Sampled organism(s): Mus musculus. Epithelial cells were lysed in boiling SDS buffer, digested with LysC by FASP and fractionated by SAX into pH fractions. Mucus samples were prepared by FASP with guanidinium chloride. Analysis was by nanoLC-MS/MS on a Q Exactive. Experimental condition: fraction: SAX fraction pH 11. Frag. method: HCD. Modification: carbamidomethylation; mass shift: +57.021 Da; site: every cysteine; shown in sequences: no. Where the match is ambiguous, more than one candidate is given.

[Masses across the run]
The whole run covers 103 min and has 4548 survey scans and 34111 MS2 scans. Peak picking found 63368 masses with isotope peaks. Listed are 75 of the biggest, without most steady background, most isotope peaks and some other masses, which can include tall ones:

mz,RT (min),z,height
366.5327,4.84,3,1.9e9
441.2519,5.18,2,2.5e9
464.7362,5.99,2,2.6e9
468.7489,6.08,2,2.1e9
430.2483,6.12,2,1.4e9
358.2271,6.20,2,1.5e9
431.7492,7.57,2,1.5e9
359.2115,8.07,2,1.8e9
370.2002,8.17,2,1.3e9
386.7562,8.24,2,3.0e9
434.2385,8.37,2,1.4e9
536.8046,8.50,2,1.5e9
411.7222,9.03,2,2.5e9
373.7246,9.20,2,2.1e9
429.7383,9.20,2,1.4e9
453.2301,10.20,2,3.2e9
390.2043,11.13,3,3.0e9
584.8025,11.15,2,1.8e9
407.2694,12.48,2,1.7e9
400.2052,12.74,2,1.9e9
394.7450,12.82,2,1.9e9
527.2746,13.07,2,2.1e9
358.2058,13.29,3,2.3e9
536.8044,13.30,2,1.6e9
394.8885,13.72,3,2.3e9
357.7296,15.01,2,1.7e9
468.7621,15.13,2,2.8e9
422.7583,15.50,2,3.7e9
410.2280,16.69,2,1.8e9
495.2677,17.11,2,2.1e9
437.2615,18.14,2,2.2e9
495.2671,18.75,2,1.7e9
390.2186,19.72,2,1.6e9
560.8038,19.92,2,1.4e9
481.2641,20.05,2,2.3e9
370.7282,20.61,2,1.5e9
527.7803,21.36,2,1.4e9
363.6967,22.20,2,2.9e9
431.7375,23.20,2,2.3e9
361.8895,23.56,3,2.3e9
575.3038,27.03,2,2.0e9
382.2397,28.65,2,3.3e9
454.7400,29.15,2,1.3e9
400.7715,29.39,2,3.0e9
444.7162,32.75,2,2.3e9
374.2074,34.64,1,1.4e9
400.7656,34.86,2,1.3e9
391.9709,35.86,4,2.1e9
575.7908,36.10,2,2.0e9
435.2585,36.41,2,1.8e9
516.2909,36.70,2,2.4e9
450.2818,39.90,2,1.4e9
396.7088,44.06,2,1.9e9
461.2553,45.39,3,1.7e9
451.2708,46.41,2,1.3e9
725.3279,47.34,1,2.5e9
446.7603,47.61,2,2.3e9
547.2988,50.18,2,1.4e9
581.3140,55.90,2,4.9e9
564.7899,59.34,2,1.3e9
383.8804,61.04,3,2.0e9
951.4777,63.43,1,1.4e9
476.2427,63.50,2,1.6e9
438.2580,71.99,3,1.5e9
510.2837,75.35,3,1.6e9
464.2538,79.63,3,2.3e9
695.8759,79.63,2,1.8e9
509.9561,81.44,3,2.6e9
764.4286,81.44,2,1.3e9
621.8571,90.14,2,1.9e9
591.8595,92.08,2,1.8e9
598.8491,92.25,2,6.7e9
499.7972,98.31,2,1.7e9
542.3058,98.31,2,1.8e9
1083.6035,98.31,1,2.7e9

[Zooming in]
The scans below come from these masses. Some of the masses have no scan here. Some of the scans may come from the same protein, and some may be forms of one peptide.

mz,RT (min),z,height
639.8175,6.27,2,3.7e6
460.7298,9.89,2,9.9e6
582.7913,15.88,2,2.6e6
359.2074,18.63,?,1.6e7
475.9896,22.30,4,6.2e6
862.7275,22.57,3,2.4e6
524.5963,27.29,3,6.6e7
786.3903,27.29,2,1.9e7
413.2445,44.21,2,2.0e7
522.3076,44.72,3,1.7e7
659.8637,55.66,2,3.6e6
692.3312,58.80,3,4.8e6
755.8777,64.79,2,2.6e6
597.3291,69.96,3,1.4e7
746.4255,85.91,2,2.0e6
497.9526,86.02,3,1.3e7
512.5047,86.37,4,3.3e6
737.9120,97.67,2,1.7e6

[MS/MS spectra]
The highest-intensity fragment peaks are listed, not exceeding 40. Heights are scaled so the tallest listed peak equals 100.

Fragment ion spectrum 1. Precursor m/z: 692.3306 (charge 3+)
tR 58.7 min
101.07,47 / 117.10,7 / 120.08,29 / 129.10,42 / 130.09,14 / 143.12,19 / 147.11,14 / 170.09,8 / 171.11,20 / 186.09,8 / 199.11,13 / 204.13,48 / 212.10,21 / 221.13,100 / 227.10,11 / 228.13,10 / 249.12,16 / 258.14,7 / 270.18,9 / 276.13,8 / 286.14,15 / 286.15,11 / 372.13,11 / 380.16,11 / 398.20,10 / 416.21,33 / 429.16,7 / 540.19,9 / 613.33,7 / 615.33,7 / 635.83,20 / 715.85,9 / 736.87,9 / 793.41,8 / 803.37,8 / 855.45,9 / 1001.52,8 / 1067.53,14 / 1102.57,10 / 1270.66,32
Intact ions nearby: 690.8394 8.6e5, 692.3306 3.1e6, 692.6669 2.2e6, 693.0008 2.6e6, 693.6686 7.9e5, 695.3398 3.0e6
Fragment ions:
101.07 immonium Q
120.08 immonium F
129.10 y1-H2O+
130.09 y1-NH3+
147.11 y1+
186.09 int QG
204.13 y2+
212.10 int PN
221.13 a2+
249.12 b2+
276.13 int FQ
372.13 int PNC
398.20 y4-H2O+
416.21 y4+
429.16 int GPNC
635.83 y12++
715.85 y13++
1001.52 y9+
1102.57 y10+
1270.66 y12+
Likeliest peptide: TFQGPNCPATCGRVLPDGK
Est. probability: 90%

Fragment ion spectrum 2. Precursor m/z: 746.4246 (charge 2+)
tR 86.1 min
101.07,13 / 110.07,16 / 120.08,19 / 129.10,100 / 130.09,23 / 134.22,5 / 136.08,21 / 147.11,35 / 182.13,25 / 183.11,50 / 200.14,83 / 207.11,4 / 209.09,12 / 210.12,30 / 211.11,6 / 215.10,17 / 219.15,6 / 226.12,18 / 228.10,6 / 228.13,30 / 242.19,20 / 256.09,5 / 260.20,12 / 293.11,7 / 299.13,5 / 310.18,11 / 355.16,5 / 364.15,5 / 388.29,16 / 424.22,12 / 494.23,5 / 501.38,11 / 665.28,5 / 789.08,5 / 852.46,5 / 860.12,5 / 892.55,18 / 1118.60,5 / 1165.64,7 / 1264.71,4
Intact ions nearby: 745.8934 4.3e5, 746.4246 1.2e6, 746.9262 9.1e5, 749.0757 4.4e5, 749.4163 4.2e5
Fragment ions:
101.07 a1+
129.10 y1-H2O+
130.09 y1-NH3+
136.08 immonium Y
147.11 y1+
200.14 a2+
210.12 b2-H2O+
211.11 b2-NH3+
215.10 int VD
228.13 b2+
242.19 y2-H2O+
260.20 y2+
293.11 int YE
310.18 b3-NH3+
364.15 int AYE
388.29 y3+
424.22 b4-H2O+
501.38 y4+
892.55 y7+
1165.64 y10+
1264.71 y11+
Likeliest peptide: QVVDSAYEVIKLK
Est. probability: 99%

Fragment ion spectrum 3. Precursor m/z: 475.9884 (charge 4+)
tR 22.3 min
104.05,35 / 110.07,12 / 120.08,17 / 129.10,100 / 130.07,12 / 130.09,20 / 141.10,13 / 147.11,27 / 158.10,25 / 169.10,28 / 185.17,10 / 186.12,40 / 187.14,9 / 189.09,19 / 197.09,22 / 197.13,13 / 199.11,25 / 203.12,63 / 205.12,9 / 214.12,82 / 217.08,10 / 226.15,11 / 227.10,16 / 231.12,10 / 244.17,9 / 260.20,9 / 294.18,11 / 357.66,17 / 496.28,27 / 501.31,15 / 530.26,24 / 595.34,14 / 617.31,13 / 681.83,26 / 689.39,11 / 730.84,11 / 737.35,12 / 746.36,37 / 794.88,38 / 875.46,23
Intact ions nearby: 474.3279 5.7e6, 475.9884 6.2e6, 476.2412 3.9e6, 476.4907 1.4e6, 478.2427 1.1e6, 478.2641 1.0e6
Fragment ions:
129.10 y1-H2O+
130.09 y1-NH3+
147.11 y1+
186.12 a2+
189.09 int TS
197.09 b2-NH3+
197.13 int VP
199.11 int PE-CO
214.12 b2+
217.08 int ES
227.10 int PE
501.31 y4+
530.26 y14+++
617.31 y11++
681.83 y12++
689.39 y6+
737.35 b7-H2O+
746.36 y13++
794.88 y14++
875.46 y8+
Likeliest peptide: VNVPEESRN[Deamidated]GETSPRTK
Est. probability: 95%

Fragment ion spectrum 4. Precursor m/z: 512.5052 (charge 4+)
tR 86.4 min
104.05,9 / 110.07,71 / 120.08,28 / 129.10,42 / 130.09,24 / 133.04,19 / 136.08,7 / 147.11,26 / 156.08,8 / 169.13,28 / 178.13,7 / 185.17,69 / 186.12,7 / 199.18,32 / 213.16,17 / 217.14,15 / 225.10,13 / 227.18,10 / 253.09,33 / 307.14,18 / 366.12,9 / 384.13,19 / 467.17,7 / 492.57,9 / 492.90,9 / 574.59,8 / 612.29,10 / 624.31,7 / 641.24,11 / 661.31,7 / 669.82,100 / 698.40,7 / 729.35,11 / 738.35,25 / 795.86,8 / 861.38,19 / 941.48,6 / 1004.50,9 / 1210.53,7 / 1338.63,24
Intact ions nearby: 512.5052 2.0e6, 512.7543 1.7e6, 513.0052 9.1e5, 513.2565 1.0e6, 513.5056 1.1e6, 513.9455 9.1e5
Fragment ions:
104.05 immonium M
110.07 immonium H
129.10 y1-H2O+
130.09 y1-NH3+
133.04 immonium C(cam)
147.11 y1+
185.17 a2+
199.18 int LI-CO
213.16 b2+
225.10 int DH-CO
227.18 int LI
253.09 int DH
307.14 y2+
384.13 int MDH
467.17 y3+
492.57 y12+++
492.90 y12+++ 13C
574.59 y14+++
612.29 y15+++
641.24 y5+
661.31 y11-NH3++
669.82 y11++
698.40 int PSMRIL
729.35 y12-H2O++
738.35 y12++
795.86 y13++
861.38 y14++
1338.63 y11+
Likeliest peptide: VLIMDHPSMRILSSCCK
Est. probability: 99%

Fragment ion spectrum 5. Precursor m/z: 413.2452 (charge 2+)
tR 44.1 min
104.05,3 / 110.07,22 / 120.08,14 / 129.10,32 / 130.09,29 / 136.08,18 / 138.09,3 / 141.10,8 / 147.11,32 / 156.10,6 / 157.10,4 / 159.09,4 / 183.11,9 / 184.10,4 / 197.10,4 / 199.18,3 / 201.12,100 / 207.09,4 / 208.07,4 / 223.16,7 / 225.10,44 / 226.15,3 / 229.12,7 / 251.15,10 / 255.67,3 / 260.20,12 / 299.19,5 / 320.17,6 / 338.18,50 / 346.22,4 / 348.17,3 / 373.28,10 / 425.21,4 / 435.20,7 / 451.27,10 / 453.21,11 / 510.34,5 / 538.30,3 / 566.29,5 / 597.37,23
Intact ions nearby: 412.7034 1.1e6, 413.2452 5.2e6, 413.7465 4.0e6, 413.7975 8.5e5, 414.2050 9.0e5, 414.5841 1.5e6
Fragment ions:
110.07 immonium H
129.10 y1-H2O+
130.09 y1-NH3+
147.11 y1+
197.10 int SH-CO
201.12 a2+
207.09 int SH-H2O
223.16 int HI-CO
225.10 int SH
229.12 b2+
251.15 int HI
255.67 y4++
260.20 y2+
299.19 y5++
320.17 int LSH-H2O
338.18 int LSH
373.28 y3+
425.21 a4+
435.20 b4-H2O+
451.27 int LSHI
453.21 b4+
510.34 y4+
538.30 a5+
566.29 b5+
597.37 y5+
Likeliest peptide: DLSHILK
Est. probability: 99%

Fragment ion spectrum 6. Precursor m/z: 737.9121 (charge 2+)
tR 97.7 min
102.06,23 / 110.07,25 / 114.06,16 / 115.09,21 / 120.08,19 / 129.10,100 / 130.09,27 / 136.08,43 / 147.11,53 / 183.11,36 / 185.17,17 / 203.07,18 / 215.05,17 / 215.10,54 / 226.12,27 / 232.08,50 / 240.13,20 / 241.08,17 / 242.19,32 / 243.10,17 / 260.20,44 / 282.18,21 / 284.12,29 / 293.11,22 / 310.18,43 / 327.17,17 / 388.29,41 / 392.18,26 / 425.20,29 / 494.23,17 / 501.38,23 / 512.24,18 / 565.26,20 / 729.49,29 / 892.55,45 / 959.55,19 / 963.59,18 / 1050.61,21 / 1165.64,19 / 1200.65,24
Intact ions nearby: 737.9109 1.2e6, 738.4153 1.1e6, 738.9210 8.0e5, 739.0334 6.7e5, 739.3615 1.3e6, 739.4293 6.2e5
Relative to scan 2, this peptide measures about 17.03 Da lighter. Shared peaks include that scan's y1+, y2+, y3+, y4+, y7+ and y10+.
Fragment ions:
102.06 immonium E
129.10 y1-H2O+
130.09 y1-NH3+
136.08 immonium Y
147.11 y1+
183.11 a2+
203.07 int DS
215.10 int VD
242.19 y2-H2O+
260.20 y2+
282.18 a3+
293.11 int YE
310.18 b3+
388.29 y3+
392.18 int YEV
425.20 b4+
494.23 b5-H2O+
501.38 y4+
512.24 b5+
565.26 b6-H2O+
729.49 y6+
892.55 y7+
963.59 y8+
1050.61 y9+
1165.64 y10+
Likeliest peptide: [Gln->pyro-Glu]-QVVDSAYEVIKLK
Est. probability: 99%

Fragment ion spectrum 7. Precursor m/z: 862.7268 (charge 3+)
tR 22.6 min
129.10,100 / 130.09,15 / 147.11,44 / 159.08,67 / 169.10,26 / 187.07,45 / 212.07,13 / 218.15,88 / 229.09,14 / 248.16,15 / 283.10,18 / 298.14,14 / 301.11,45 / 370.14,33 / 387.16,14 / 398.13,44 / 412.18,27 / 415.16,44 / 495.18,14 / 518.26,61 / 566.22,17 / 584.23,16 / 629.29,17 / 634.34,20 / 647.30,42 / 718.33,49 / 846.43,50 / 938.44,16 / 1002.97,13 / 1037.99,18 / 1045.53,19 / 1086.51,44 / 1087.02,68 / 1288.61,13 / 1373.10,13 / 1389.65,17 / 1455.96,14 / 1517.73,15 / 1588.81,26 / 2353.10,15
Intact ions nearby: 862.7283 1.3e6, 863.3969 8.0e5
Fragment ions:
129.10 y1-H2O+
130.09 y1-NH3+
147.11 y1+
159.08 a2+
169.10 int PA
187.07 b2+
218.15 y2+
229.09 int NN
283.10 b3-H2O+
298.14 int PAE
301.11 b3+
387.16 a4+
398.13 b4-NH3+
412.18 int NPAE
415.16 b4+
495.18 b5-NH3+
518.26 y6+
566.22 b6-NH3+
584.23 int PAENGD
629.29 y7-H2O+
647.30 y7+
718.33 y8+
846.43 y9+
1037.99 y21++
1045.53 y11+
1086.51 y22++
1087.02 y22++ 13C
1288.61 y13+
1389.65 y14+
1588.81 y16+
Likeliest peptide: DANNPAENGDAKTDQAQKAEGAGDAK
Est. probability: 99%

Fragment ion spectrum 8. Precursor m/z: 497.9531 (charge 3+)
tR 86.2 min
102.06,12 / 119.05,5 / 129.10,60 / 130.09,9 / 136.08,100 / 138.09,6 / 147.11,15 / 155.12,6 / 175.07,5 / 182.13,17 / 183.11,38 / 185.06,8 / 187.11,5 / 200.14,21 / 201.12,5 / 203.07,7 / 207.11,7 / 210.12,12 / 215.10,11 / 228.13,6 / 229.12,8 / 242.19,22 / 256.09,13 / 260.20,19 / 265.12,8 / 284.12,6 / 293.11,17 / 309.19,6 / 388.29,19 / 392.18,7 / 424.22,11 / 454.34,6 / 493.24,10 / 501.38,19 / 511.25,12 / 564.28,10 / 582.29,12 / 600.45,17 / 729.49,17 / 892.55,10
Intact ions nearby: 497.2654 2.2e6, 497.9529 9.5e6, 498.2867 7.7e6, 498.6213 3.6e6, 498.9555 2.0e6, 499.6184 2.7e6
Same neutral mass as scan 2, at another charge and at about the same time. The peaks in common include scan 2's b2+, y1+, y2+, y3+, y4+ and y7+.
Fragment ions:
102.06 immonium E
129.10 y1-H2O+
130.09 y1-NH3+
136.08 immonium Y
147.11 y1+
175.07 int DS-CO
185.06 int DS-H2O
187.11 int VD-CO
200.14 a2+
201.12 int EV-CO
203.07 int DS
210.12 b2-H2O+
215.10 int VD
228.13 b2+
229.12 int EV
242.19 y2-H2O+
260.20 y2+
265.12 int YE-CO
293.11 int YE
309.19 b3-H2O+
388.29 y3+
392.18 int YEV
424.22 b4-H2O+
454.34 int VIKL
501.38 y4+
511.25 b5-H2O+
582.29 b6-H2O+
600.45 y5+
729.49 y6+
892.55 y7+
Likeliest peptide: QVVDSAYEVIKLK
Est. probability: 99%

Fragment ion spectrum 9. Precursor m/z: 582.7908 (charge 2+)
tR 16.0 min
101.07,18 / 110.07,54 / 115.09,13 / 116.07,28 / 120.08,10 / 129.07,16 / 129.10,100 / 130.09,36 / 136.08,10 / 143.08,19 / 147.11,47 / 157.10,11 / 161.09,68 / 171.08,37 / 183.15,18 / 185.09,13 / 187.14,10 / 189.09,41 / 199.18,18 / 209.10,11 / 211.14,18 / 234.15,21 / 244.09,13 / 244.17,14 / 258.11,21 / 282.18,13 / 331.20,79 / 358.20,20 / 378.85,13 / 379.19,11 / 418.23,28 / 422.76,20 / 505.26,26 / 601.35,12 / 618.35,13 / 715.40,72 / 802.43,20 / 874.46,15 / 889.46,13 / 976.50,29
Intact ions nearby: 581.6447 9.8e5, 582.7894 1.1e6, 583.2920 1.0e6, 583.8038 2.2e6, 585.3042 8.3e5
Fragment ions:
129.10 y1-H2O+
130.09 y1-NH3+
147.11 y1+
157.10 int SP-CO
161.09 a2+
171.08 b2-H2O+
183.15 int PL-CO
185.09 int SP
189.09 b2+
211.14 int PL
234.15 y2+
258.11 b3-H2O+
331.20 y3+
358.20 y7++
418.23 y4+
505.26 y5+
618.35 y6+
715.40 y7+
802.43 y8+
889.46 y9+
976.50 y10+
Likeliest peptide: TSSSSPLSSPSK
Est. probability: 99%

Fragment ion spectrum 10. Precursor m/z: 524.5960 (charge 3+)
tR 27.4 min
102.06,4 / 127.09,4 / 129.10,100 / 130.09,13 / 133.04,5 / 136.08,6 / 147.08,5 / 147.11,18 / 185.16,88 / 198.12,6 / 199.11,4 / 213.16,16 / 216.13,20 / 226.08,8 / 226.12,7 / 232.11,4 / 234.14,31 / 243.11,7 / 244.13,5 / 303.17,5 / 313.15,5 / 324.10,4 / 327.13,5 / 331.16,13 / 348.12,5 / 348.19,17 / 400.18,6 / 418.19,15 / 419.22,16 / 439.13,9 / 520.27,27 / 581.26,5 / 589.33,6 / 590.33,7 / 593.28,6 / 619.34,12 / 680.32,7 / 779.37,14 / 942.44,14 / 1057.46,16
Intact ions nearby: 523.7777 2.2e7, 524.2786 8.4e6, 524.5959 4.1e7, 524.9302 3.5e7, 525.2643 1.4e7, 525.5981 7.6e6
Fragment ions:
129.10 y1-H2O+
130.09 y1-NH3+
133.04 immonium C(cam)
136.08 immonium Y
147.11 y1+
185.16 a2+
213.16 b2+
216.13 y2-H2O+
234.14 y2+
244.13 int KD
303.17 int SSK
324.10 int YC
331.16 y3-NH3+
348.19 y3+
418.19 int SSKD
419.22 y4+
439.13 int DYC
520.27 y5+
593.28 y10++
619.34 y6+
680.32 y12++
779.37 y7+
942.44 y8+
1057.46 y9+
Likeliest peptide: IVSSKDYCVTANSK
Est. probability: 99%

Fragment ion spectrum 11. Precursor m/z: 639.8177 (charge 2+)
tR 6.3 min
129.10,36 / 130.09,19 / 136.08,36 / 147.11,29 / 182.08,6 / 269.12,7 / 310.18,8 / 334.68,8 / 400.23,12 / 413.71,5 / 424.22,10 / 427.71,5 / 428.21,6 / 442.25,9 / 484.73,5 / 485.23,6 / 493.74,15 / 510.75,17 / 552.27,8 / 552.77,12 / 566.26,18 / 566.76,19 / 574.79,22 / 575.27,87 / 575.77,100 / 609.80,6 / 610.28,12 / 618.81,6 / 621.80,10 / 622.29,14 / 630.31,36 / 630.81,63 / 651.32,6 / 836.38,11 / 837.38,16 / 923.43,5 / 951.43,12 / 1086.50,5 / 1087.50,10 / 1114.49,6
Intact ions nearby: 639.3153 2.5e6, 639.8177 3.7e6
Fragment ions:
129.10 y1-H2O+
130.09 y1-NH3+
136.08 immonium Y
147.11 y1+
269.12 b2-NH3+
310.18 y2+
334.68 b5++
424.22 y4+
427.71 b7++
428.21 b7++ 13C
442.25 b3+
484.73 b9++
485.23 b9++ 13C
566.26 b10++
566.76 b10++ 13C
574.79 y10++
610.28 y6+
630.31 parent-H2O++
630.81 parent-NH3++
651.32 b5-NH3+
836.38 y8+
837.38 b7-NH3+
951.43 b9-NH3+
1114.49 b10-NH3+
Likeliest peptide: ERRPEGEGGYK isolated at M+1
Est. probability: 99%

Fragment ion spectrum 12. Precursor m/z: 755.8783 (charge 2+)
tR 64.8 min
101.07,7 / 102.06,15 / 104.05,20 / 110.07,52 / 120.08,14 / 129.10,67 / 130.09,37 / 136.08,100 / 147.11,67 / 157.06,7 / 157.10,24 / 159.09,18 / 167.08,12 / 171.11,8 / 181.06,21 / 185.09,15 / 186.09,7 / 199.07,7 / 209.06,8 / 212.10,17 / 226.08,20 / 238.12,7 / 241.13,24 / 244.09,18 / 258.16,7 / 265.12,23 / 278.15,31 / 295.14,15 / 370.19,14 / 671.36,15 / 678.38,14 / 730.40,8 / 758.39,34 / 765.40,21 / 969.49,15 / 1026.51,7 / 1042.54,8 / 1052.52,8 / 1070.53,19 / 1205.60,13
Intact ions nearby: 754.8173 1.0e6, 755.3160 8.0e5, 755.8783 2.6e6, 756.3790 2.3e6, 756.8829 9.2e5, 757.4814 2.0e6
Fragment ions:
104.05 immonium M
129.10 y1-H2O+
130.09 y1-NH3+
136.08 immonium Y
147.11 y1+
157.10 int SP-CO
159.09 immonium W
167.08 int SP-H2O
185.09 int SP
212.10 int PN
241.13 b2-NH3+
258.16 b2+
265.12 int TY
278.15 y2+
671.36 b5+
730.40 a6+
758.39 b6+
969.49 b8+
1042.54 a9+
1052.52 b9-H2O+
1070.53 b9+
Likeliest peptide: TRWLNSPNTYMK
Est. probability: 99%

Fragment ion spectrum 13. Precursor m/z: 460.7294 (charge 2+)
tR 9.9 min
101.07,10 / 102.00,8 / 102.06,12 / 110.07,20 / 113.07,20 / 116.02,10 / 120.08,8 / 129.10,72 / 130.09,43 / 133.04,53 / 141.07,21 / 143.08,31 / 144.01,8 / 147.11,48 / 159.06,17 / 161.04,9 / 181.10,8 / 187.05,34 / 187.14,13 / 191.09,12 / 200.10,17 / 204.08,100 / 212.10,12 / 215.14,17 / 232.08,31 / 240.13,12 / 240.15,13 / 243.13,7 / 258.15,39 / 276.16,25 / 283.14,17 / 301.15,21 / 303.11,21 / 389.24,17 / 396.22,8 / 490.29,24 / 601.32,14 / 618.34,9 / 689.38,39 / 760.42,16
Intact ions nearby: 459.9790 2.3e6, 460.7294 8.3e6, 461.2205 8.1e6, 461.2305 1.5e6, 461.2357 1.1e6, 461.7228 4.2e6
Fragment ions:
101.07 immonium Q
102.06 immonium E
129.10 y1-H2O+
130.09 y1-NH3+
133.04 a1+
143.08 int AA
147.11 y1+
187.14 int TL-CO
200.10 int AQ
204.08 a2+
215.14 int TL
232.08 b2+
243.13 int LE
258.15 y2-H2O+
276.16 y2+
283.14 int AQT-H2O
301.15 int AQT
303.11 b3+
389.24 y3+
490.29 y4+
601.32 y5-NH3+
618.34 y5+
689.38 y6+
760.42 y7+
Likeliest peptide: CAAQTLEK
Est. probability: 99%

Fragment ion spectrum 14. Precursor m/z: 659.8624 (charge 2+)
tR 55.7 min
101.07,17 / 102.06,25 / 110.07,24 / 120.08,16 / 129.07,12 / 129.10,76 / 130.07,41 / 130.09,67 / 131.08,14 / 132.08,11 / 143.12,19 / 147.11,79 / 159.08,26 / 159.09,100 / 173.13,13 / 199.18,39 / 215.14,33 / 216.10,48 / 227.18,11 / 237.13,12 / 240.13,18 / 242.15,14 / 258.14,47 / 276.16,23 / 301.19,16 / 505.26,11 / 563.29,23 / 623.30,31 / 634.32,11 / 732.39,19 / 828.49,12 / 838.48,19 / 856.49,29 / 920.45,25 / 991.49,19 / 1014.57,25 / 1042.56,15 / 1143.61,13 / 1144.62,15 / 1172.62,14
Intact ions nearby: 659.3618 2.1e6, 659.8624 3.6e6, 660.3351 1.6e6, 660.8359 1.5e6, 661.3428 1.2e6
Fragment ions:
102.06 immonium E
129.10 y1-H2O+
130.09 y1-NH3+
147.11 y1+
159.09 immonium W
258.14 y2-H2O+
276.16 y2+
563.29 y4+
828.49 a8+
838.48 b8-H2O+
856.49 b8+
1014.57 a9+
1042.56 b9+
Likeliest peptide: SSPRLITTWEK isolated at M+1
Est. probability: 85%

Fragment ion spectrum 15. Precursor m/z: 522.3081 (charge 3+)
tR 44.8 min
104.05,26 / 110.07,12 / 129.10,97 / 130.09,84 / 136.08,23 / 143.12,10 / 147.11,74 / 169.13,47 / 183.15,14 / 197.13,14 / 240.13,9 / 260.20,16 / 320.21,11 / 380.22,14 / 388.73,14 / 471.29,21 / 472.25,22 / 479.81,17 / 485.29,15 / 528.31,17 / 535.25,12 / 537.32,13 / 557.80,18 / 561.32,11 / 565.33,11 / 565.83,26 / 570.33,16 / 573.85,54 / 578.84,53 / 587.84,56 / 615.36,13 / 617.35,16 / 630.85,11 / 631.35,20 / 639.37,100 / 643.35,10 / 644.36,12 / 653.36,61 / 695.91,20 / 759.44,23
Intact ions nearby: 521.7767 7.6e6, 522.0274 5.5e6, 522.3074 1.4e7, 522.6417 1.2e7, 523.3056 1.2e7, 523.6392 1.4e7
Fragment ions:
104.05 immonium M
110.07 immonium H
129.10 y1-H2O+
130.09 y1-NH3+
147.11 y1+
260.20 y2+
320.21 b5++
380.22 b6-NH3++
388.73 b6++
485.29 b8-NH3++
528.31 b9-H2O++
537.32 b9++
578.84 b10-H2O++
587.84 b10++
643.35 int PISTMI
644.36 b11-H2O++
653.36 b11++
759.44 b6-NH3+
Likeliest peptide: NLRRVHPISTMIK
Est. probability: 99%

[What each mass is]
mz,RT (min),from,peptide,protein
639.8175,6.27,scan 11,ERRPEGEGGYK isolated at M+1,Cdhr5
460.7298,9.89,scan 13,CAAQTLEK,Zc3h11a
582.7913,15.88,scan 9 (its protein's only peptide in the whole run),TSSSSPLSSPSK,Tex2 (rests on one peptide)
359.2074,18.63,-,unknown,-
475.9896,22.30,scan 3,VNVPEESRN[Deamidated]GETSPRTK,Add3
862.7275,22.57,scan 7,DANNPAENGDAKTDQAQKAEGAGDAK,Hmgn2
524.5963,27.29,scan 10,IVSSKDYCVTANSK,Ldha
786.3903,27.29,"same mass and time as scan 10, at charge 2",IVSSKDYCVTANSK,Ldha
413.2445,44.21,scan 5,DLSHILK,Stxbp2
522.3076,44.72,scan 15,NLRRVHPISTMIK,Ldha
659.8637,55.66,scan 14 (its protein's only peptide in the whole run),SSPRLITTWEK isolated at M+1,Tmem19 (rests on one peptide)
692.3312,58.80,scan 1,TFQGPNCPATCGRVLPDGK,Aamp
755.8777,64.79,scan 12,TRWLNSPNTYMK,Add3
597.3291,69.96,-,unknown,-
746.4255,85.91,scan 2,QVVDSAYEVIKLK,Ldha
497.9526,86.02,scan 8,QVVDSAYEVIKLK,Ldha
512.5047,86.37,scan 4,VLIMDHPSMRILSSCCK,Stxbp2
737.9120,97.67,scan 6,[Gln->pyro-Glu]-QVVDSAYEVIKLK,Ldha

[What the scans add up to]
- Scans 2, 6, 8, 10 and 15: 3 peptides of L-lactate dehydrogenase A chain (Ldha, P06151). These scans cover residues 77-90, 233-245 and 266-278 of its 332 residues.
- Scans 3 and 12: 2 peptides of Gamma-adducin (Add3, Q9QYB5). These scans cover residues 437-465 of its 706 residues.
- Scans 4 and 5: 2 peptides of Syntaxin-binding protein 2 (Stxbp2, Q64324). These scans cover residues 30-46 and 325-331 of its 593 residues.